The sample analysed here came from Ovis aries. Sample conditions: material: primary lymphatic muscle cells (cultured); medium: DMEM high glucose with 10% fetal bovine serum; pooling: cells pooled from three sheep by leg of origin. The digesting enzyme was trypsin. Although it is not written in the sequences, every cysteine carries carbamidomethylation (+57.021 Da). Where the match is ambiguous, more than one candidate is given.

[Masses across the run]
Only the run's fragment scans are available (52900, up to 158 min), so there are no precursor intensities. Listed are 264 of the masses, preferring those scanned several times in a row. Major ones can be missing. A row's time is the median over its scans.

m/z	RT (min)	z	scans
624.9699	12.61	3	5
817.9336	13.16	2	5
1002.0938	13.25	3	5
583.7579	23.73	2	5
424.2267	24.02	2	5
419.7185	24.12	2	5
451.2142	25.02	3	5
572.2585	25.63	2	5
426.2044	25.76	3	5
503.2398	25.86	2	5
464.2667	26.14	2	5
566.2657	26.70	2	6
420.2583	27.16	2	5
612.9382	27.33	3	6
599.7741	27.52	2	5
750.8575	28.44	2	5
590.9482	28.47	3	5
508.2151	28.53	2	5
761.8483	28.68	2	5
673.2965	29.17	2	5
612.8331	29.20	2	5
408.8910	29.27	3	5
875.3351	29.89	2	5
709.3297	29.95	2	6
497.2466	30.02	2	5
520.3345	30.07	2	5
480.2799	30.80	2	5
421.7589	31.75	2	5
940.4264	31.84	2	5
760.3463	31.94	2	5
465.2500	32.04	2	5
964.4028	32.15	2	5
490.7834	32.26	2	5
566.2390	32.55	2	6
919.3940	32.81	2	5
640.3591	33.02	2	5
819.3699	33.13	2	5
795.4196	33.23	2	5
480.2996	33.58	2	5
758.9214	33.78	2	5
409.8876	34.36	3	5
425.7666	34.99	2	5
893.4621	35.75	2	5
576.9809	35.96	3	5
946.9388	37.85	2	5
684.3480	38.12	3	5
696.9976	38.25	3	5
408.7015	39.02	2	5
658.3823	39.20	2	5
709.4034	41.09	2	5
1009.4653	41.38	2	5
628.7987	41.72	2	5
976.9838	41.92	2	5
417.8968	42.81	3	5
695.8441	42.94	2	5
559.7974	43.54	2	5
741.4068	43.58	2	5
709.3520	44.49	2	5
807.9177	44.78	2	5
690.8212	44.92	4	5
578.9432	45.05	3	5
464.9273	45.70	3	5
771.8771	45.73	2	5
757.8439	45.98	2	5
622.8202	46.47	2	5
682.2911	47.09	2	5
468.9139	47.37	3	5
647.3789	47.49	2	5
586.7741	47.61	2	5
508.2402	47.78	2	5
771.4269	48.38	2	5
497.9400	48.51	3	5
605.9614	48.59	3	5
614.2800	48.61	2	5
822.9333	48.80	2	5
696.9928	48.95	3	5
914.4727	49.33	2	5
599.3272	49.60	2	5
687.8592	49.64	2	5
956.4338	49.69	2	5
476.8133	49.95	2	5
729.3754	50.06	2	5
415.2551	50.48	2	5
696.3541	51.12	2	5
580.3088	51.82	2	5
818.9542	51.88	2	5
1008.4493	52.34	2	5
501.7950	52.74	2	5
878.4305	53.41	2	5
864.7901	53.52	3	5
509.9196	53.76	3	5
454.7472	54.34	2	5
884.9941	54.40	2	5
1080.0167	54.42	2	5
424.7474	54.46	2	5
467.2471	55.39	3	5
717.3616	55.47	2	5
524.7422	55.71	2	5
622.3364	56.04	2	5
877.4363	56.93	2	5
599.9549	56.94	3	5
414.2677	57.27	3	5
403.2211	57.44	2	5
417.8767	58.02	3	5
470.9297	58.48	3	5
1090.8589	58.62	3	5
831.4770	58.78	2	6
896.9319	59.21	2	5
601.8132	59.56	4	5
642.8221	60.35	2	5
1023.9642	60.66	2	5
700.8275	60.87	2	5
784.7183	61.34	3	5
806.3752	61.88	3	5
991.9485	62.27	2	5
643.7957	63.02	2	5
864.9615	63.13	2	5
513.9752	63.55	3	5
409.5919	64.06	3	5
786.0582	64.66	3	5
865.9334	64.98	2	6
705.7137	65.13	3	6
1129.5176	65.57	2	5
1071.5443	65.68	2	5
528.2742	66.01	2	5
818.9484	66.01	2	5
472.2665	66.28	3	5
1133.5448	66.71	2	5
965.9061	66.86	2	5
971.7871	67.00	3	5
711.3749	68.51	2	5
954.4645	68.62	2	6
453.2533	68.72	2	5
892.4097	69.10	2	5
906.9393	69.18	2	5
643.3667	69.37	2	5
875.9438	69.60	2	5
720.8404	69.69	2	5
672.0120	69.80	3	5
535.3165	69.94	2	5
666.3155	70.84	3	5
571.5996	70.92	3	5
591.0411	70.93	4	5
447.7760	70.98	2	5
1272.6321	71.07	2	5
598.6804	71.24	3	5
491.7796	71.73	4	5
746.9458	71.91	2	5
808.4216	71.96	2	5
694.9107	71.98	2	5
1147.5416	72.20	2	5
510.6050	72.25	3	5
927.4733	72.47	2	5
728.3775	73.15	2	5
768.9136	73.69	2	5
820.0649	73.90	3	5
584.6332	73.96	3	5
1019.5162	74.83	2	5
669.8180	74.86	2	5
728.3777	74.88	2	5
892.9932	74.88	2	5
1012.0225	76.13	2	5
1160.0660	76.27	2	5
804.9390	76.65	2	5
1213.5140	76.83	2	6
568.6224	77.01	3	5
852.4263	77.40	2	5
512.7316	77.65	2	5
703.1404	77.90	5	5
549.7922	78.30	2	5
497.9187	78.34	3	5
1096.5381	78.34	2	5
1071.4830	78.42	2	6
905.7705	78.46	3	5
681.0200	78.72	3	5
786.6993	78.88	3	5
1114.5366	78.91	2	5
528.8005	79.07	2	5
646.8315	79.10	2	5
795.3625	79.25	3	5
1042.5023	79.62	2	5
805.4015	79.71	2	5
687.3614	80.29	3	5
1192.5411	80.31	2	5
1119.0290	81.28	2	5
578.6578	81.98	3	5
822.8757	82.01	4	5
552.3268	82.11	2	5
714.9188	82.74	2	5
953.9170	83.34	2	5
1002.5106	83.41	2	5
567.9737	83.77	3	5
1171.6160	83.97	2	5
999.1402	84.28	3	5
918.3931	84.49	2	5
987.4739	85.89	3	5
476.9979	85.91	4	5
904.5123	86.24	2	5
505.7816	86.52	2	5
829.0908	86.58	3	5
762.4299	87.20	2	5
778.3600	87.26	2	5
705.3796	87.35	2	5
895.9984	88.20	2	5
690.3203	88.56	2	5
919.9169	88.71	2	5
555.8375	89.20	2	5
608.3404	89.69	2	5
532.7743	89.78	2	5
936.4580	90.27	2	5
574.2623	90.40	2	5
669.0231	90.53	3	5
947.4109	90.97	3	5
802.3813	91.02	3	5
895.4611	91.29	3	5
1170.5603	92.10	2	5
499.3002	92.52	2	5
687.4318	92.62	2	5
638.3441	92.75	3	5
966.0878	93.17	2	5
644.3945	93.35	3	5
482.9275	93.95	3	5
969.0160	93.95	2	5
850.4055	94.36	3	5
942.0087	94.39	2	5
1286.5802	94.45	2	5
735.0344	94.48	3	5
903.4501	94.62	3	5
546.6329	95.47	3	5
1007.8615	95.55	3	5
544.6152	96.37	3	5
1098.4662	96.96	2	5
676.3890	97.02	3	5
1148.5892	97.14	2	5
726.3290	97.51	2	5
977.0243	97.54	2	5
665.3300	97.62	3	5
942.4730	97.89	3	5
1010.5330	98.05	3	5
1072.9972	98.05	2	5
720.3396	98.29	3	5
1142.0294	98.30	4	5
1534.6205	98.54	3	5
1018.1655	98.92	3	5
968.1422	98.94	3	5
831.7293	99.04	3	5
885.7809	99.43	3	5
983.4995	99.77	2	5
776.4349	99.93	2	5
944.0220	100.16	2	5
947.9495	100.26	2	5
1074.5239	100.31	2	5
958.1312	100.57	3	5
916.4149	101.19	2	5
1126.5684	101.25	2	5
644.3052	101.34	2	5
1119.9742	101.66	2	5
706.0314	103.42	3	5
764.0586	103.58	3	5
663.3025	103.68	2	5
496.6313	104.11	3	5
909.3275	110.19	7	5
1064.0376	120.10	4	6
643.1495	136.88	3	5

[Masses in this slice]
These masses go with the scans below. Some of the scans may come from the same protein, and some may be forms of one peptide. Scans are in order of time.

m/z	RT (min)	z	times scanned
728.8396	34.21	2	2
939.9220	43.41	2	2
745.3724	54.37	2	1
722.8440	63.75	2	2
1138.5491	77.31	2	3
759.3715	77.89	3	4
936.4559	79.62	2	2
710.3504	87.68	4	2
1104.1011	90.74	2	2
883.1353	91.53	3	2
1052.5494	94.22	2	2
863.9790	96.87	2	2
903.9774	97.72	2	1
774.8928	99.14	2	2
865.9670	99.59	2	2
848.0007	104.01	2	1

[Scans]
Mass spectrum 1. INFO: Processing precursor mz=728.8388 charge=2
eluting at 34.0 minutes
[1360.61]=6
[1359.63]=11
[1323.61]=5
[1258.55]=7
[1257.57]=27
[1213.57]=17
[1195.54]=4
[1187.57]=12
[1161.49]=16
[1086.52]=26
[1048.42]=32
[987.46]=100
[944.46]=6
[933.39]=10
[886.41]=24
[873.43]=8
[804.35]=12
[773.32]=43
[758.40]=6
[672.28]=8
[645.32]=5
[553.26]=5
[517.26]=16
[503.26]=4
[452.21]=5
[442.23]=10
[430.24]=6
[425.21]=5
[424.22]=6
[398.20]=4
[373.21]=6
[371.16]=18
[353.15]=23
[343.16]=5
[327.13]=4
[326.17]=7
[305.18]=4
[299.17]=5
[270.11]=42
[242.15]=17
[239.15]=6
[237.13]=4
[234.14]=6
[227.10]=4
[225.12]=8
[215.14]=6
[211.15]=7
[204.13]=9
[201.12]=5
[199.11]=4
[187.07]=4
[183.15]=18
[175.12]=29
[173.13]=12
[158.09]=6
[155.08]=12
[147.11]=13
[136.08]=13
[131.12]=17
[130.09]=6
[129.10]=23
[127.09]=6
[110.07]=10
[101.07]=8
Fragment matches:
| m/z | ion |
|---|---|
| 175.12 | y1 |
| 425.21 | y3 |
| 672.28 | y5 |
| 773.32 | y6 |
| 886.41 | y7 |
| 987.46 | y8 |
| 1086.52 | y9 |
| 1187.57 | y10 |
| 1359.63 | y12 |
| 155.08 | b2 |
| 270.11 | b3 |
| 371.16 | b4 |
| 158.09 | y1-NH3 |
| 353.15 | b4-H2O |
| 452.21 | b5-H2O |
| 553.26 | b6-H2O |
| 127.09 | a2 |
| 343.16 | a4 |
| 173.13 | int(TV-CO) |
| 201.12 | int(TV) |
| 215.14 | int(TI) |
| 136.08 | imm. Y |
Assignment: PGDTVTITCSSYR (prob. 0.99)

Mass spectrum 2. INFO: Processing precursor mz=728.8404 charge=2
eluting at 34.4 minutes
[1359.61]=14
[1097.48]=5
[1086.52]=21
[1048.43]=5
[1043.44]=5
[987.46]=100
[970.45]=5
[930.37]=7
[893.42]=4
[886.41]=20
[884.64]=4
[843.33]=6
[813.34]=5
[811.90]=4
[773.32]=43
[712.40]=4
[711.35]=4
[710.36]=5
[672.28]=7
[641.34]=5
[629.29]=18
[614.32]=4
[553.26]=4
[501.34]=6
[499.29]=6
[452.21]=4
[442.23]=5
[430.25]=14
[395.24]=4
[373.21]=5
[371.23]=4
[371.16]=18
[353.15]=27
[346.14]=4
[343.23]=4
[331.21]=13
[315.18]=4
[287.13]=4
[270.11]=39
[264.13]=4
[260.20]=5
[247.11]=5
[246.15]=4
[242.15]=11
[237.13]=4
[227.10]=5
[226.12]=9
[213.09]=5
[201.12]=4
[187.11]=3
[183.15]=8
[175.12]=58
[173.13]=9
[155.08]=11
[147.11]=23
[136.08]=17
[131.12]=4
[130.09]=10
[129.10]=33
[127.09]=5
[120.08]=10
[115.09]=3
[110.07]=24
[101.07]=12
Same precursor as scan 1 and at about the same time. The peaks in common include that scan's b4, y1, y5, y6, y7, y8, y9 and y12.
Fragment matches:
| m/z | ion |
|---|---|
| 175.12 | y1 |
| 672.28 | y5 |
| 773.32 | y6 |
| 886.41 | y7 |
| 987.46 | y8 |
| 1086.52 | y9 |
| 1359.61 | y12 |
| 155.08 | b2 |
| 270.11 | b3 |
| 371.16 | b4 |
| 353.15 | b4-H2O |
| 452.21 | b5-H2O |
| 553.26 | b6-H2O |
| 127.09 | a2 |
| 173.13 | int(TV-CO) |
| 201.12 | int(TV) |
| 136.08 | imm. Y |
Assignment: PGDTVTITCSSYR (prob. 0.99)

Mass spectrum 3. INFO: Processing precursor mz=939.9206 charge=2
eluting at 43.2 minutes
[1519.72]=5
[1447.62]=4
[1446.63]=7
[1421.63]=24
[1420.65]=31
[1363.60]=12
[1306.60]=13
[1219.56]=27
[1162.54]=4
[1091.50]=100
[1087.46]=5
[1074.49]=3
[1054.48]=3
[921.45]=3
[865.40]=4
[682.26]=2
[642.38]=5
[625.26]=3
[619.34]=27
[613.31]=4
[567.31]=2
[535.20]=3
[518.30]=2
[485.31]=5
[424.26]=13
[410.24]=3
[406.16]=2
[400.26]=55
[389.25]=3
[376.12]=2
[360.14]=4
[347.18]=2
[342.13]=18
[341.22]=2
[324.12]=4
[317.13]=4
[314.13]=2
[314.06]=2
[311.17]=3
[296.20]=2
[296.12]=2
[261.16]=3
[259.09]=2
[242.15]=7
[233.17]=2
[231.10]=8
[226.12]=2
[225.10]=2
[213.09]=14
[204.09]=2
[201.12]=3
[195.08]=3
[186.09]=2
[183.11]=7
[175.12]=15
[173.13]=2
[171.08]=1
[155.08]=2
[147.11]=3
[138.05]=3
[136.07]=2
Fragment matches:
| m/z | ion |
|---|---|
| 175.12 | y1 |
| 389.25 | y3 |
| 518.30 | y4 |
| 619.34 | y5 |
| 865.40 | y7 |
| 1091.50 | y9 |
| 1162.54 | y10 |
| 1219.56 | y11 |
| 1306.60 | y12 |
| 1363.60 | y13 |
| 1420.65 | y14 |
| 1519.72 | y15 |
| 231.10 | b2 |
| 360.14 | b3 |
| 1074.49 | y9-NH3 |
| 213.09 | b2-H2O |
| 342.13 | b3-H2O |
| 226.12 | int(GAP) |
| 376.12 | int(EMD) |
Assignment: ETEVGGSGAPEMDTETLR (prob. 0.99)

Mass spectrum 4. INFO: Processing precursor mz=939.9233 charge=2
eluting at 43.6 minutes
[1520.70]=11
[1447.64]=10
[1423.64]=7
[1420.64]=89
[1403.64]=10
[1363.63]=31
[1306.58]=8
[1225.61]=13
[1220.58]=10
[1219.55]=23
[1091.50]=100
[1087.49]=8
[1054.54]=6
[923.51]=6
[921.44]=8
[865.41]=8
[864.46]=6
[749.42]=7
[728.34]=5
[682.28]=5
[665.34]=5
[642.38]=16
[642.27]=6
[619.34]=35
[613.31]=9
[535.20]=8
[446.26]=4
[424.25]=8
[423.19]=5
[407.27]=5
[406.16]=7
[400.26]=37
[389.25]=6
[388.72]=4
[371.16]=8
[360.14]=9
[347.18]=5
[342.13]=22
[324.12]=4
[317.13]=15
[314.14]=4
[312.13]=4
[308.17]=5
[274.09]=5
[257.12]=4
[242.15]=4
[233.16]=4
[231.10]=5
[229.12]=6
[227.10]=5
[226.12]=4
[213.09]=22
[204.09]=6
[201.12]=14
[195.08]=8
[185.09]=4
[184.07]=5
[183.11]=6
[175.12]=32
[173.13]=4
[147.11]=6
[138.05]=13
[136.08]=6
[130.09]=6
The same precursor as scan 3 and at about the same time. Recurring here: that scan's y3, y5, y7, y9, y11, y12, y13 and y14.
Fragment matches:
| m/z | ion |
|---|---|
| 175.12 | y1 |
| 389.25 | y3 |
| 619.34 | y5 |
| 865.41 | y7 |
| 1091.50 | y9 |
| 1219.55 | y11 |
| 1306.58 | y12 |
| 1363.63 | y13 |
| 1420.64 | y14 |
| 231.10 | b2 |
| 360.14 | b3 |
| 1403.64 | y14-NH3 |
| 213.09 | b2-H2O |
| 342.13 | b3-H2O |
| 642.27 | b7-H2O |
| 201.12 | int(EV-CO) |
| 226.12 | int(GAP) |
| 227.10 | int(PE) |
| 229.12 | int(EV) |
Assignment: ETEVGGSGAPEMDTETLR (prob. 0.99)

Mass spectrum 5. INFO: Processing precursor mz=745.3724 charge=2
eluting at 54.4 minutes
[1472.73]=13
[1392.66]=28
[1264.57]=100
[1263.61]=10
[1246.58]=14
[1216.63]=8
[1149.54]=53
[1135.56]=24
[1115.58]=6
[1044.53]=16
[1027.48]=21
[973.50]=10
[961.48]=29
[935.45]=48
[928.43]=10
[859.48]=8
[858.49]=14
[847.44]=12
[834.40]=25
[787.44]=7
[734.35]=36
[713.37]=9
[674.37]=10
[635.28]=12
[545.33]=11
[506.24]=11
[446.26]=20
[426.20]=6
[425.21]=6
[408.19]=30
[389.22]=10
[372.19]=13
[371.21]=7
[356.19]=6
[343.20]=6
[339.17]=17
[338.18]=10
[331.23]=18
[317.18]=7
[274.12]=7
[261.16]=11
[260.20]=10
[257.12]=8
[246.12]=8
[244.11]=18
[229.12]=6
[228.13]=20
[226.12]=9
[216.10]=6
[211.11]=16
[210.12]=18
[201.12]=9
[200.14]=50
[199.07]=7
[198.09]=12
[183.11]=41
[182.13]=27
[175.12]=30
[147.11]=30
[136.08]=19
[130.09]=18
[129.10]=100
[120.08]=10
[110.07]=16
Fragment matches:
| m/z | ion |
|---|---|
| 175.12 | y1 |
| 787.44 | y7 |
| 858.49 | y8 |
| 973.50 | y9 |
| 1044.53 | y10 |
| 1115.58 | y11 |
| 1216.63 | y12 |
| 274.12 | b2 |
| 246.12 | a2 |
Assignment: SWTAADAAAQITQR (prob. 0.90)
Likely also present: QVQSLTCEVDALK [z=2] - y1 147.11, b2 228.13, y2 260.20, y3 331.23, b3 356.19, y4 446.26, y5 545.33, y6 674.37, y7 834.40, y8 935.45, y10 1135.56

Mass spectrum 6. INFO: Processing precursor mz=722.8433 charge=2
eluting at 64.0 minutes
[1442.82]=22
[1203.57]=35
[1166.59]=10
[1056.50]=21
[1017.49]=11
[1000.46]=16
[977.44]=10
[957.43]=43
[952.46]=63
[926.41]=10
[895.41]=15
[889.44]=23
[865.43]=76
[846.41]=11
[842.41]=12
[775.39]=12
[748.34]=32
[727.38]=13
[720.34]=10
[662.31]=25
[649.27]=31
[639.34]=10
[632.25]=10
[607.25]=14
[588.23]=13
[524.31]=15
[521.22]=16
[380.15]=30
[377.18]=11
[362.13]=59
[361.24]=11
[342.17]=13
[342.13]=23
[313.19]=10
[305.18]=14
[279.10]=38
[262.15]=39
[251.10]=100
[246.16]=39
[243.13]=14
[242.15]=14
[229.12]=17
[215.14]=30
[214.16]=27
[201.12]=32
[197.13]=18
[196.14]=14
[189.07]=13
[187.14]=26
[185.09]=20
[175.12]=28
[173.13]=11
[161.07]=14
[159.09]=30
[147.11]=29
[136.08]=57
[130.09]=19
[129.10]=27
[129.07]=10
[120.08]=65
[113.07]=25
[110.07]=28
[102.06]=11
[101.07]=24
Fragment matches:
| m/z | ion |
|---|---|
| 147.11 | y1 |
| 361.24 | y3 |
| 524.31 | y4 |
| 639.34 | y5 |
| 865.43 | y7 |
| 952.46 | y8 |
| 1166.59 | y10 |
| 279.10 | b2 |
| 380.15 | b3 |
| 129.10 | y1-H2O |
| 130.09 | y1-NH3 |
| 362.13 | b3-H2O |
| 251.10 | a2 |
| 342.13 | int(PED) |
| 102.06 | imm. E |
| 136.08 | imm. Y |
Assignment: DYTLSPEDYTLK (prob. 0.99)

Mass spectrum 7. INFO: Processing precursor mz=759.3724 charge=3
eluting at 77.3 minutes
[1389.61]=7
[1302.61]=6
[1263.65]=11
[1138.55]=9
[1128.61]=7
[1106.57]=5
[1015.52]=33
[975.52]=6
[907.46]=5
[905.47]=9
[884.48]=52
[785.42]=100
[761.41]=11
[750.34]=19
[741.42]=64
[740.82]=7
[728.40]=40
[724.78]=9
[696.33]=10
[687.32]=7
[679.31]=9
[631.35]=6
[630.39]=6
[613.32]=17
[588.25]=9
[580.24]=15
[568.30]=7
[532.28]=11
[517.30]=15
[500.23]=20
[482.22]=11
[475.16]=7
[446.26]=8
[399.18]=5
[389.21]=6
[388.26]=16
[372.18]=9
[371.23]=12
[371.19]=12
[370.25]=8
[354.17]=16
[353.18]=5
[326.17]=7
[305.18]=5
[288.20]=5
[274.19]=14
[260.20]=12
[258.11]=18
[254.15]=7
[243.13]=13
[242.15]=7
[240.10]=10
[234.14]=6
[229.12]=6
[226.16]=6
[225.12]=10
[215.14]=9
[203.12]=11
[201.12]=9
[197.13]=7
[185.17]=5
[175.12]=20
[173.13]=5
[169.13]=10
Fragment matches:
| m/z | ion |
|---|---|
| 175.12 | y1 |
| 274.19 | y2 |
| 532.28 | y4 |
| 631.35 | y5 |
| 728.40 | y6 |
| 785.42 | y7 |
| 884.48 | y8 |
| 1015.52 | y9 |
| 1128.61 | y10 |
| 475.16 | b5 |
| 588.25 | b6 |
| 687.32 | b7 |
| 1138.55 | precursor++ |
| 254.15 | int(VGP) |
| 326.17 | int(PVE) |
Assignment: GGCEAIVDTGTSLMVGPVEEVR (prob. 0.90)

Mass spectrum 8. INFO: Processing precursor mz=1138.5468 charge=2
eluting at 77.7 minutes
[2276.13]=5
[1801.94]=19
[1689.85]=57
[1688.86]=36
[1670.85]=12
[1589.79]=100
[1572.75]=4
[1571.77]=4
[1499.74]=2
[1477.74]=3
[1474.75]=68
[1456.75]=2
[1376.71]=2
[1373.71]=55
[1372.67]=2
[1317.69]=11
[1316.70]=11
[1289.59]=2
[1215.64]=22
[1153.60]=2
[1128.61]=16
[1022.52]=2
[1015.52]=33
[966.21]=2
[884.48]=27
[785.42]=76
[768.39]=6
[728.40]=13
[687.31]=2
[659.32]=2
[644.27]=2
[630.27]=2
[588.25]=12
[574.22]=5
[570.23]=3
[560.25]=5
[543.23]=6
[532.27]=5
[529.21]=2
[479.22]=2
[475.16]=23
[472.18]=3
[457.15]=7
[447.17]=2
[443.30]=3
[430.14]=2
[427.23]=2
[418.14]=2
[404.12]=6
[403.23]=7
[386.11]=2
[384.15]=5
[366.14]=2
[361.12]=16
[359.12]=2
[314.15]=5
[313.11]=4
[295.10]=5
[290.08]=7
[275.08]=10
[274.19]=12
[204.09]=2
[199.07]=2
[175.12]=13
Same neutral mass as scan 7, in a different charge state and at about the same time. Recurring here: that scan's y1, y2, y4, y6, y7, y8, y9 and y10.
Fragment matches:
| m/z | ion |
|---|---|
| 175.12 | y1 |
| 274.19 | y2 |
| 403.23 | y3 |
| 532.27 | y4 |
| 728.40 | y6 |
| 785.42 | y7 |
| 884.48 | y8 |
| 1015.52 | y9 |
| 1128.61 | y10 |
| 1215.64 | y11 |
| 1373.71 | y13 |
| 1474.75 | y14 |
| 1589.79 | y15 |
| 1688.86 | y16 |
| 1801.94 | y17 |
| 275.08 | b3 |
| 404.12 | b4 |
| 475.16 | b5 |
| 588.25 | b6 |
| 687.31 | b7 |
| 768.39 | y7-NH3 |
| 1456.75 | y14-H2O |
| 1571.77 | y15-H2O |
| 1572.75 | y15-NH3 |
| 1670.85 | y16-H2O |
| 386.11 | b4-H2O |
| 457.15 | b5-H2O |
| 570.23 | b6-H2O |
| 447.17 | a5 |
| 560.25 | a6 |
| 659.32 | a7 |
| 290.08 | int(CE) |
| 361.12 | int(CEA) |
| 418.14 | int(GCEA) |
Assignment: GGCEAIVDTGTSLMVGPVEEVR (prob. 0.99)

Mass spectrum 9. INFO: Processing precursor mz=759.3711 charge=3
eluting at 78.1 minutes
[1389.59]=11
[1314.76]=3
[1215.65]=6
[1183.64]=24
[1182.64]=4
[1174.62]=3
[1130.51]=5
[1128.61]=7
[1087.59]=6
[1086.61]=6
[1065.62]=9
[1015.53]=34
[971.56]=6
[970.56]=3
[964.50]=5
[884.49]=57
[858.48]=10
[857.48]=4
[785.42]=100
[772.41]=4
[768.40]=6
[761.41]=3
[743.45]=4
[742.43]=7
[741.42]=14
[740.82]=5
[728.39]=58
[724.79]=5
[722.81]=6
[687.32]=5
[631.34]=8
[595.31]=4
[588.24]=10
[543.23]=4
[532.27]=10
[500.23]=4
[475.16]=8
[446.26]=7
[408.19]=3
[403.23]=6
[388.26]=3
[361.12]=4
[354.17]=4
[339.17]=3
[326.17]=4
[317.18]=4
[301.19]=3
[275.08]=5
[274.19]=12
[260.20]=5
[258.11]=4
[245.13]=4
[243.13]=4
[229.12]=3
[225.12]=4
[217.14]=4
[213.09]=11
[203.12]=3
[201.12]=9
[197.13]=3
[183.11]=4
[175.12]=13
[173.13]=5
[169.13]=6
The same precursor as scan 7. Shared peaks include that scan's y2, y4, y5, y6, y7, y8, y9 and y10.
Fragment matches:
| m/z | ion |
|---|---|
| 175.12 | y1 |
| 274.19 | y2 |
| 403.23 | y3 |
| 532.27 | y4 |
| 631.34 | y5 |
| 728.39 | y6 |
| 785.42 | y7 |
| 884.49 | y8 |
| 1015.53 | y9 |
| 1128.61 | y10 |
| 1215.65 | y11 |
| 275.08 | b3 |
| 475.16 | b5 |
| 588.24 | b6 |
| 687.32 | b7 |
| 768.40 | y7-NH3 |
| 169.13 | int(PV-CO) |
| 173.13 | int(SL-CO) |
| 183.11 | int(SL-H2O) |
| 197.13 | int(PV) |
| 201.12 | int(SL) |
| 217.14 | int(LM-CO) |
| 229.12 | int(VE) |
| 245.13 | int(LM) |
| 326.17 | int(PVE) |
| 361.12 | int(CEA) |
Assignment: GGCEAIVDTGTSLMVGPVEEVR (prob. 0.99)

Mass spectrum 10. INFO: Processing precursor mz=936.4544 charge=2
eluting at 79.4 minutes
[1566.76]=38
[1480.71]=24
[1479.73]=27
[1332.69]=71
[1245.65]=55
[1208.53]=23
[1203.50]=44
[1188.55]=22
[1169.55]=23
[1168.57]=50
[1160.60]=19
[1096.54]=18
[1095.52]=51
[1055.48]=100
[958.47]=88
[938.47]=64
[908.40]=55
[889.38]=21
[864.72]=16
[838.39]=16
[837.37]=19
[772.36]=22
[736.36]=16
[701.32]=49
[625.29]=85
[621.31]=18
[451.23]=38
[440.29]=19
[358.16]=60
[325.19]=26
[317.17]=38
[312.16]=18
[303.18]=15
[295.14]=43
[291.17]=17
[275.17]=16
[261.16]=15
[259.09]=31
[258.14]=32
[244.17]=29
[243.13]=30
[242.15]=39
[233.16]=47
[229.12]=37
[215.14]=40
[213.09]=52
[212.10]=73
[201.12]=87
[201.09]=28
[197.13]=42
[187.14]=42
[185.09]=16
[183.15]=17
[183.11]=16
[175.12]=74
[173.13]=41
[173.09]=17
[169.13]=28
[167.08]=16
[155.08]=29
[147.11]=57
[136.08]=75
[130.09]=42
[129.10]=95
Fragment matches:
| m/z | ion |
|---|---|
| 147.11 | y1 |
| 291.17 | y3 |
| 621.31 | y6 |
| 837.37 | y8 |
| 908.40 | y9 |
| 1055.48 | y10 |
| 1168.57 | y11 |
| 261.16 | b2 |
| 129.10 | y1-H2O |
| 130.09 | y1-NH3 |
| 233.16 | a2 |
Assignment: LFPNTMLFASEACVGSK (prob. 0.99)

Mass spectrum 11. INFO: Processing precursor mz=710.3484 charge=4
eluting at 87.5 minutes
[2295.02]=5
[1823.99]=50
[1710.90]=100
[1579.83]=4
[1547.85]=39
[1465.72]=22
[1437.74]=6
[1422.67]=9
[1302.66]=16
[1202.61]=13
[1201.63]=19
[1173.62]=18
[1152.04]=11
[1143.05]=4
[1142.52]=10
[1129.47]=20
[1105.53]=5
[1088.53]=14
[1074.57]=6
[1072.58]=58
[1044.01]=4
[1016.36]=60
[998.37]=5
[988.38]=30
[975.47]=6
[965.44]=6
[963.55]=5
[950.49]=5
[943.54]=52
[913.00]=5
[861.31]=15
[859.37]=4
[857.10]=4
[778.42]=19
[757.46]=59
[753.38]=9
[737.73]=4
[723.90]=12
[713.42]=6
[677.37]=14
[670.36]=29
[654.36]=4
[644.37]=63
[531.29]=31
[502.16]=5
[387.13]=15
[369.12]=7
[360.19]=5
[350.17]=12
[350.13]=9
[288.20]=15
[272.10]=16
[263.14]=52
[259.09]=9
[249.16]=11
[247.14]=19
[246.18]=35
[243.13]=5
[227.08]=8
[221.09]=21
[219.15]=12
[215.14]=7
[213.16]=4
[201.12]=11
Fragment matches: none made
Assignment: none found

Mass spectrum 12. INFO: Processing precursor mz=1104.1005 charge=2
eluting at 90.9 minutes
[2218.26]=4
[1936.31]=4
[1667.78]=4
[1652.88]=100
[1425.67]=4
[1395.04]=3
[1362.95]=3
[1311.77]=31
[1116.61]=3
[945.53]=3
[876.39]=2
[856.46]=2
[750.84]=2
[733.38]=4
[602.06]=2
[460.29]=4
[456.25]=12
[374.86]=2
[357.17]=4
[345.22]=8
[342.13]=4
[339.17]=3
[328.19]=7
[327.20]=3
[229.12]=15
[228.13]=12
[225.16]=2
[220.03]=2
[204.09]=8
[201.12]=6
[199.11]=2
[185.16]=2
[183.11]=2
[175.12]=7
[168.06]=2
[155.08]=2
Fragment matches:
| m/z | ion |
|---|---|
| 175.12 | y1 |
| 460.29 | y4 |
| 733.38 | y7 |
| 945.53 | y9 |
| 1311.77 | y13 |
| 1652.88 | y16 |
| 229.12 | b2 |
| 328.19 | b3 |
| 456.25 | b4 |
| 201.12 | a2 |
| 228.13 | int(VQ) |
| 327.20 | int(VQV) |
| 339.17 | int(EVQ-H2O) |
| 342.13 | int(PED) |
| 357.17 | int(EVQ) |
Assignment: VEVQVPEDPVVALVGTDATLR (prob. 0.90)

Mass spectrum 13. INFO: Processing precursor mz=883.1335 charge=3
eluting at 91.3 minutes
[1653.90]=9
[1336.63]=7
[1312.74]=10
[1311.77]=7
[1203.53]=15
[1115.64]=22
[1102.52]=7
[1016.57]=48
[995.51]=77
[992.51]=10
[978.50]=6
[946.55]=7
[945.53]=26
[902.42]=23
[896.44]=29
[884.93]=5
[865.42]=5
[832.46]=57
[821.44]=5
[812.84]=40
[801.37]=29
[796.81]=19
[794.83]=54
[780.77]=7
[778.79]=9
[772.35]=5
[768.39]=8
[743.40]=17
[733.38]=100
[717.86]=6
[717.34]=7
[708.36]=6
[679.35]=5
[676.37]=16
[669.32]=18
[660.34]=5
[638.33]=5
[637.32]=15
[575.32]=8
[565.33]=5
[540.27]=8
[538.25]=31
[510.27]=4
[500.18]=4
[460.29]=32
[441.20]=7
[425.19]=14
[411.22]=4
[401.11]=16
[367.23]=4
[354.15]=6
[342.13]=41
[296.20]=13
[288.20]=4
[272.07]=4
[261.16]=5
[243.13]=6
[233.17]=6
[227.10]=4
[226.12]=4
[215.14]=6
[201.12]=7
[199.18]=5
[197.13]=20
Compared with scan 12, this peptide measures about 440.19 Da heavier. Shared peaks include scan 12's y4, y7, y9 and y13. Moved by the same mass: scan 12's b2 to 669.32 (b7 here), b3 to 768.39 (b8 here), b4 to 896.44 (b9 here).
Fragment matches:
| m/z | ion |
|---|---|
| 288.20 | y2 |
| 460.29 | y4 |
| 575.32 | y5 |
| 676.37 | y6 |
| 733.38 | y7 |
| 832.46 | y8 |
| 945.53 | y9 |
| 1016.57 | y10 |
| 1115.64 | y11 |
| 1311.77 | y13 |
| 441.20 | b5 |
| 540.27 | b6 |
| 669.32 | b7 |
| 768.39 | b8 |
| 896.44 | b9 |
| 995.51 | b10 |
| 1336.63 | b13 |
| 978.50 | b10-NH3 |
| 197.13 | int(VP) |
| 215.14 | int(TL) |
| 227.10 | int(PE) |
| 296.20 | int(PVV) |
| 342.13 | int(PED) |
| 367.23 | int(PVVA) |
| 411.22 | int(DPVV) |
| 538.25 | int(PEDPV) |
| 637.32 | int(PEDPVV) |
Assignment: NPTGAVEVQVPEDPVVALVGTDATLR (prob. 0.99)

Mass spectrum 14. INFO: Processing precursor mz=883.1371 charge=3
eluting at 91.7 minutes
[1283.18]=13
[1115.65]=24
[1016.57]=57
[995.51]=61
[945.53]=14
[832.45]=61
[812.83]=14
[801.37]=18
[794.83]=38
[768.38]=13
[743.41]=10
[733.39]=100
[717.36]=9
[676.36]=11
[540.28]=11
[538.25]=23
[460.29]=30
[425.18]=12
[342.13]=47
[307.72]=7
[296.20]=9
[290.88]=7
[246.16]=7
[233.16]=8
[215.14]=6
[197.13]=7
The same precursor as scan 13 and at about the same time. Recurring here: that scan's b10, y4, y6, y7, y8, y9, y10 and y11.
Fragment matches:
| m/z | ion |
|---|---|
| 460.29 | y4 |
| 676.36 | y6 |
| 733.39 | y7 |
| 832.45 | y8 |
| 945.53 | y9 |
| 1016.57 | y10 |
| 1115.65 | y11 |
| 540.28 | b6 |
| 768.38 | b8 |
| 995.51 | b10 |
| 197.13 | int(VP) |
| 215.14 | int(TL) |
| 296.20 | int(PVV) |
| 342.13 | int(PED) |
| 538.25 | int(PEDPV) |
Assignment: NPTGAVEVQVPEDPVVALVGTDATLR (prob. 0.90)

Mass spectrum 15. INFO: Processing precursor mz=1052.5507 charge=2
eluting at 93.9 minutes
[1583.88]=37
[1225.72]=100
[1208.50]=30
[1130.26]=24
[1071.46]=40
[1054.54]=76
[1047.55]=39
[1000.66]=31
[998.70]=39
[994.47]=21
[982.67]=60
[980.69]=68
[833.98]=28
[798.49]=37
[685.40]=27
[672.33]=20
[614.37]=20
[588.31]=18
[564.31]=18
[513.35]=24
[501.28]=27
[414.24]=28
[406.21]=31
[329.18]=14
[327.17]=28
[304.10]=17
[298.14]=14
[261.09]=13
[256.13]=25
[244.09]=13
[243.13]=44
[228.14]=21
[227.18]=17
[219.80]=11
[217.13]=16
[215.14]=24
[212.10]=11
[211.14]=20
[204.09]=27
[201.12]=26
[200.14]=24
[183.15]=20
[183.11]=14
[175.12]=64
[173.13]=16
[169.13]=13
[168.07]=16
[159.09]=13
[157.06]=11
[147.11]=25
Fragment matches:
| m/z | ion |
|---|---|
| 175.12 | y1 |
| 414.24 | y4 |
| 501.28 | y5 |
| 614.37 | y6 |
| 685.40 | y7 |
| 798.49 | y8 |
| 1225.72 | y12 |
| 1583.88 | y16 |
| 256.13 | int(SPA) |
| 327.17 | int(SPAA) |
Assignment: GFGGAMTDAASLNILALSPAAR (prob. 0.90)

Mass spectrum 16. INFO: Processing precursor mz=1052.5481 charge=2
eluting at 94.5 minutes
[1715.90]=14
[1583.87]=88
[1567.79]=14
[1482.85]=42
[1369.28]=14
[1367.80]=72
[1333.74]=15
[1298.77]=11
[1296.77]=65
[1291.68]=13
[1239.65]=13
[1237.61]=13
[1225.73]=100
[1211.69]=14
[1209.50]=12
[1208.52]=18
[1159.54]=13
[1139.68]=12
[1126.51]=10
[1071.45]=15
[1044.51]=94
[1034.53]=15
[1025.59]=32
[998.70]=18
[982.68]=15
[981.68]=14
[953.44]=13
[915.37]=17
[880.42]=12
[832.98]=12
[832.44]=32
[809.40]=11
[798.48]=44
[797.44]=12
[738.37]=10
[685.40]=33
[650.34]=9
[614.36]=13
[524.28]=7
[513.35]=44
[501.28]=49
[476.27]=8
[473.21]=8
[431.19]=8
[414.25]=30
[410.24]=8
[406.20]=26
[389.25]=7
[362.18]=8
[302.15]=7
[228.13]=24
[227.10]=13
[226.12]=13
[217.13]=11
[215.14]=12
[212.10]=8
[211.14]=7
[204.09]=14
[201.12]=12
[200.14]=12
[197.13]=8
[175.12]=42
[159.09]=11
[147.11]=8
The same precursor as scan 15. Shared peaks include scan 15's y1, y4, y5, y6, y7, y8, y12 and y16.
Fragment matches:
| m/z | ion |
|---|---|
| 175.12 | y1 |
| 414.25 | y4 |
| 501.28 | y5 |
| 614.36 | y6 |
| 685.40 | y7 |
| 798.48 | y8 |
| 1025.59 | y10 |
| 1225.73 | y12 |
| 1296.77 | y13 |
| 1367.80 | y14 |
| 1482.85 | y15 |
| 1583.87 | y16 |
| 200.14 | int(LN-CO) |
| 201.12 | int(SL) |
| 228.13 | int(LN) |
Assignment: GFGGAMTDAASLNILALSPAAR (prob. 0.99)

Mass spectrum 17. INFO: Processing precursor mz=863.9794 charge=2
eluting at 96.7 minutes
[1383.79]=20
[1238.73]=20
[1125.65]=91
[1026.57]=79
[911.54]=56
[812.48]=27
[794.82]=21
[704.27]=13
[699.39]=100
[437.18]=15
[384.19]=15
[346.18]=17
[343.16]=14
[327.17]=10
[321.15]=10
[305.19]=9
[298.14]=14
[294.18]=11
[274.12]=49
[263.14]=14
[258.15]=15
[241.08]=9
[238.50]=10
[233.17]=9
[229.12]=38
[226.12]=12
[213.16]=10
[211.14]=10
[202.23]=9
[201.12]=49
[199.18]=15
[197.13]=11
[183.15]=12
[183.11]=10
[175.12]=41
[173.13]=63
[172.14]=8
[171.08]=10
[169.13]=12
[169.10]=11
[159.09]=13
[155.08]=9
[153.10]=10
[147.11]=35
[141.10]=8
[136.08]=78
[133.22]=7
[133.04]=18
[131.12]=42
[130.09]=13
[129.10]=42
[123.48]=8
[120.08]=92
Fragment matches:
| m/z | ion |
|---|---|
| 175.12 | y1 |
| 699.39 | y5 |
| 812.48 | y6 |
| 911.54 | y7 |
| 1026.57 | y8 |
| 1125.65 | y9 |
| 1238.73 | y10 |
| 201.12 | b2 |
| 258.15 | b3 |
| 183.11 | b2-H2O |
| 327.17 | b4-H2O |
| 384.19 | b5-H2O |
| 173.13 | a2 |
| 183.15 | int(LP-CO) |
| 211.14 | int(LP) |
| 213.16 | int(LV) |
| 159.09 | imm. W |
Assignment: TVGSGSLVDVLPWLQR (prob. 0.99)

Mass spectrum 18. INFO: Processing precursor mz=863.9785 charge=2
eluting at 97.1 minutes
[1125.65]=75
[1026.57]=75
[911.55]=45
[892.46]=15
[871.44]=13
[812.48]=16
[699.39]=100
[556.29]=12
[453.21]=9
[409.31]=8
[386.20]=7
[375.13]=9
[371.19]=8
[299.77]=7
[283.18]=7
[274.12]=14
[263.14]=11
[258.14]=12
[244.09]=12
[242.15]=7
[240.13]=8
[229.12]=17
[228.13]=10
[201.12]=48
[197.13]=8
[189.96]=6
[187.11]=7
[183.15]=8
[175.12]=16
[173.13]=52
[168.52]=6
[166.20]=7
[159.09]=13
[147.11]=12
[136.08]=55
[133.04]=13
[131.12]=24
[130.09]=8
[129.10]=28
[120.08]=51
Same precursor as scan 17 and at about the same time. Recurring here: that scan's b2, b3, y1, y5, y6, y7, y8 and y9.
Fragment matches:
| m/z | ion |
|---|---|
| 175.12 | y1 |
| 699.39 | y5 |
| 812.48 | y6 |
| 911.55 | y7 |
| 1026.57 | y8 |
| 1125.65 | y9 |
| 201.12 | b2 |
| 258.14 | b3 |
| 240.13 | b3-H2O |
| 173.13 | a2 |
| 242.15 | int(LQ) |
| 159.09 | imm. W |
Assignment: TVGSGSLVDVLPWLQR (prob. 0.99)

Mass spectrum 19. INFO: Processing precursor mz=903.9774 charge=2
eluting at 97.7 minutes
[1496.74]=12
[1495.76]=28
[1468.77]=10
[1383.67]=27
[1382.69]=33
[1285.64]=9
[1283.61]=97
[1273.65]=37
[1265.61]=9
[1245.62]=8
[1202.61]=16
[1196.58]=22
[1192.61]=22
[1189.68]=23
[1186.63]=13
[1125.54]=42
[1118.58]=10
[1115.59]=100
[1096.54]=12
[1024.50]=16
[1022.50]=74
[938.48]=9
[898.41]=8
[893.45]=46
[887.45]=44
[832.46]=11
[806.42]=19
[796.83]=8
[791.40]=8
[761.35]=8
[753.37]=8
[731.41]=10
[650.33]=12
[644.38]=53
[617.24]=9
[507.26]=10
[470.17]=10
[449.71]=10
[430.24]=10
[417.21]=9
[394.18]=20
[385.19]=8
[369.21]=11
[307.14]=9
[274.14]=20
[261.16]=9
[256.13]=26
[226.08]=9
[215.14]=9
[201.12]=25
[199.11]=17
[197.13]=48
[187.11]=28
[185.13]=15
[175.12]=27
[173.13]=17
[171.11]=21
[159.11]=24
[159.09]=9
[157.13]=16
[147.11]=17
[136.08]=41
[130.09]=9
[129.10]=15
Fragment matches:
| m/z | ion |
|---|---|
| 147.11 | y1 |
| 644.38 | y5 |
| 731.41 | y6 |
| 832.46 | y7 |
| 1115.59 | y9 |
| 1273.65 | y11 |
| 187.11 | b2 |
| 274.14 | b3 |
| 129.10 | y1-H2O |
| 130.09 | y1-NH3 |
| 256.13 | b3-H2O |
| 369.21 | b4-H2O |
| 159.11 | a2 |
| 385.19 | int(PWT) |
| 159.09 | imm. W |
Assignment: SVSLFASPWTSPTWLK (prob. 0.99)

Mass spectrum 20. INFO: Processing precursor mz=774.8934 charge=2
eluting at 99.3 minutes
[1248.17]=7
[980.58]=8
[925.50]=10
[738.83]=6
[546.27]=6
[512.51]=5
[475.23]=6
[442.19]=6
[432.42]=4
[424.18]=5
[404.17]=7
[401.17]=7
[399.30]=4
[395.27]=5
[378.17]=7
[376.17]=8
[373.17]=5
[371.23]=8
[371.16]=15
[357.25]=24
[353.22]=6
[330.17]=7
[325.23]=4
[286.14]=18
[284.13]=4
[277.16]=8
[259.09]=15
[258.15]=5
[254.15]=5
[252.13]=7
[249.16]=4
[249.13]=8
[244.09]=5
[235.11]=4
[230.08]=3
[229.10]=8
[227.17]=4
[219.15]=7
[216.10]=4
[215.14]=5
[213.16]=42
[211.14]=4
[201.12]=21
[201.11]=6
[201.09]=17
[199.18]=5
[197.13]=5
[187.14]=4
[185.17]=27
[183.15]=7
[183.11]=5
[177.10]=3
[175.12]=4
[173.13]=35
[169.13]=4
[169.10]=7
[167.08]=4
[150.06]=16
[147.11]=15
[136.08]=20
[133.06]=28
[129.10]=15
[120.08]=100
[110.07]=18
Fragment matches: none made
Assignment: unidentified

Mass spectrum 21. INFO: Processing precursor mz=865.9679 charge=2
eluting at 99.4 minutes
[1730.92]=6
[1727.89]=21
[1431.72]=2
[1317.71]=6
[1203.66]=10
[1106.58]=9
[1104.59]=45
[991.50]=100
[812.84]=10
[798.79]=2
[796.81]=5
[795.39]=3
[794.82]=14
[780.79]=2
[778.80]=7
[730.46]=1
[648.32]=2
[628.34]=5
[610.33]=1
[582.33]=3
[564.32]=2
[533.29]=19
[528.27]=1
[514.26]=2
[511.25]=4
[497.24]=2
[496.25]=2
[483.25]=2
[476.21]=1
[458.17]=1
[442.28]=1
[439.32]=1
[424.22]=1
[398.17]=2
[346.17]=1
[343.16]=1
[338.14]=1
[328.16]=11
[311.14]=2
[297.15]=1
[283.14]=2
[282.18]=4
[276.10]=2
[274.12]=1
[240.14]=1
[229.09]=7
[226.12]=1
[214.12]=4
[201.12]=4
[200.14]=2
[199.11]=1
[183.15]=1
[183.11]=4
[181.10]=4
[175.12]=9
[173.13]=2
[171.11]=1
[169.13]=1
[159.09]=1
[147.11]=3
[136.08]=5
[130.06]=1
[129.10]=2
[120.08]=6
Fragment matches:
| m/z | ion |
|---|---|
| 175.12 | y1 |
| 533.29 | y4 |
| 648.32 | y5 |
| 795.39 | y6 |
| 991.50 | y8 |
| 496.25 | y8++ |
| 1104.59 | y9 |
| 1203.66 | y10 |
| 1317.71 | y11 |
| 1431.72 | y12 |
| 201.12 | b2 |
| 528.27 | b5 |
| 183.11 | b2-H2O |
| 282.18 | b3-H2O |
| 511.25 | b5-NH3 |
| 610.33 | b6-NH3 |
| 173.13 | a2 |
| 1730.92 | precursor |
| 214.12 | int(VN) |
| 229.09 | int(NN) |
| 328.16 | int(VNN) |
| 343.16 | int(DNL) |
| 476.21 | int(VFDN) |
| 120.08 | imm. F |
Assignment: ISVNNVLPVFDNLMR (prob. 0.99)

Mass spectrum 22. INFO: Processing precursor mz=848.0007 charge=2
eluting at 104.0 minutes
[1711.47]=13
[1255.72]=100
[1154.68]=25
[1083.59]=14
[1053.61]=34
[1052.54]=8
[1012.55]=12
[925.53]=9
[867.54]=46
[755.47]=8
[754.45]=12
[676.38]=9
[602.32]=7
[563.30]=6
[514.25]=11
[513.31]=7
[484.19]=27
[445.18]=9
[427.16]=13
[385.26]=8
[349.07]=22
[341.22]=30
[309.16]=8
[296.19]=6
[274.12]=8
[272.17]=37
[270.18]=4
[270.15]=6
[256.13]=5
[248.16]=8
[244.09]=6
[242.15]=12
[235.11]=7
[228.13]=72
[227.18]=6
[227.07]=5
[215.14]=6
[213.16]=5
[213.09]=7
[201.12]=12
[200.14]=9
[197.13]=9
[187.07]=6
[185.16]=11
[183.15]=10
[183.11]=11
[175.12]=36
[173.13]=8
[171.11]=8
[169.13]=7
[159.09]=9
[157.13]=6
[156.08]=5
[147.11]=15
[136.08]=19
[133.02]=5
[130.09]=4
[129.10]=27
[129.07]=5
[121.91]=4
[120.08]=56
Fragment matches:
| m/z | ion |
|---|---|
| 175.12 | y1 |
| 272.17 | y2 |
| 385.26 | y3 |
| 513.31 | y4 |
| 754.45 | y6 |
| 867.54 | y7 |
| 1053.61 | y8 |
| 1154.68 | y9 |
| 1255.72 | y10 |
| 228.13 | b2 |
| 341.22 | b3 |
| 200.14 | a2 |
| 173.13 | int(VT-CO) |
| 183.11 | int(VT-H2O) |
| 185.16 | int(LV-CO) |
| 201.12 | int(VT) |
| 213.16 | int(LV) |
| 242.15 | int(LQ) |
| 159.09 | imm. W |
Assignment: LNLVTTWLQLQIPR (prob. 0.99)

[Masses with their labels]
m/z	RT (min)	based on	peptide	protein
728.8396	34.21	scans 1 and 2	PGDTVTITCSSYR	CD276
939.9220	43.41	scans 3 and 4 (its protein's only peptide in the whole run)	ETEVGGSGAPEMDTETLR	EHBP1L1 (rests on one peptide)
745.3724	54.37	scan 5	SWTAADAAAQITQR	a variant or close relative of Ig-like domain-containing protein (A0A835ZMX4)
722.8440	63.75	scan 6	DYTLSPEDYTLK	Cathepsin D (A0A835ZL57)
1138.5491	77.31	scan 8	GGCEAIVDTGTSLMVGPVEEVR	Cathepsin D (A0A835ZL57)
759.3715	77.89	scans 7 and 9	GGCEAIVDTGTSLMVGPVEEVR	Cathepsin D (A0A835ZL57)
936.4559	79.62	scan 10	LFPNTMLFASEACVGSK	GBA1
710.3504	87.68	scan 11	unassigned	-
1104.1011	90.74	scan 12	VEVQVPEDPVVALVGTDATLR	CD276
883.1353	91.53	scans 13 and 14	NPTGAVEVQVPEDPVVALVGTDATLR	CD276
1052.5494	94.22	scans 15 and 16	GFGGAMTDAASLNILALSPAAR	GBA1
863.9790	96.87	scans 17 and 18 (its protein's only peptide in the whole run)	TVGSGSLVDVLPWLQR	Uncharacterized protein (A0A6P3E2G5) (rests on one peptide)
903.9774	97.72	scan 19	SVSLFASPWTSPTWLK	GBA1
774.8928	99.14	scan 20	unassigned	-
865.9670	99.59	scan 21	ISVNNVLPVFDNLMR	Cathepsin D (A0A835ZL57)
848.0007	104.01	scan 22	LNLVTTWLQLQIPR	PSME1

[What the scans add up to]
- Scans 1, 2, 12, 13 and 14: 3 peptides of CD276 molecule (CD276, A0AC11B145). These scans cover residues 138-158, 266-278 and 351-376 of its 643 residues.
- Scans 6, 7, 8, 9 and 21: 3 peptides of Cathepsin D (JEQ12_011383, A0A835ZL57). These scans cover residues 206-220, 288-309 and 346-357 of its 603 residues.
- Scans 10, 15, 16 and 19: 3 peptides of Glucosylceramidase beta 1 (GBA1, A0AC11DJX4). These scans cover residues 174-195, 265-280 and 424-440 of its 591 residues.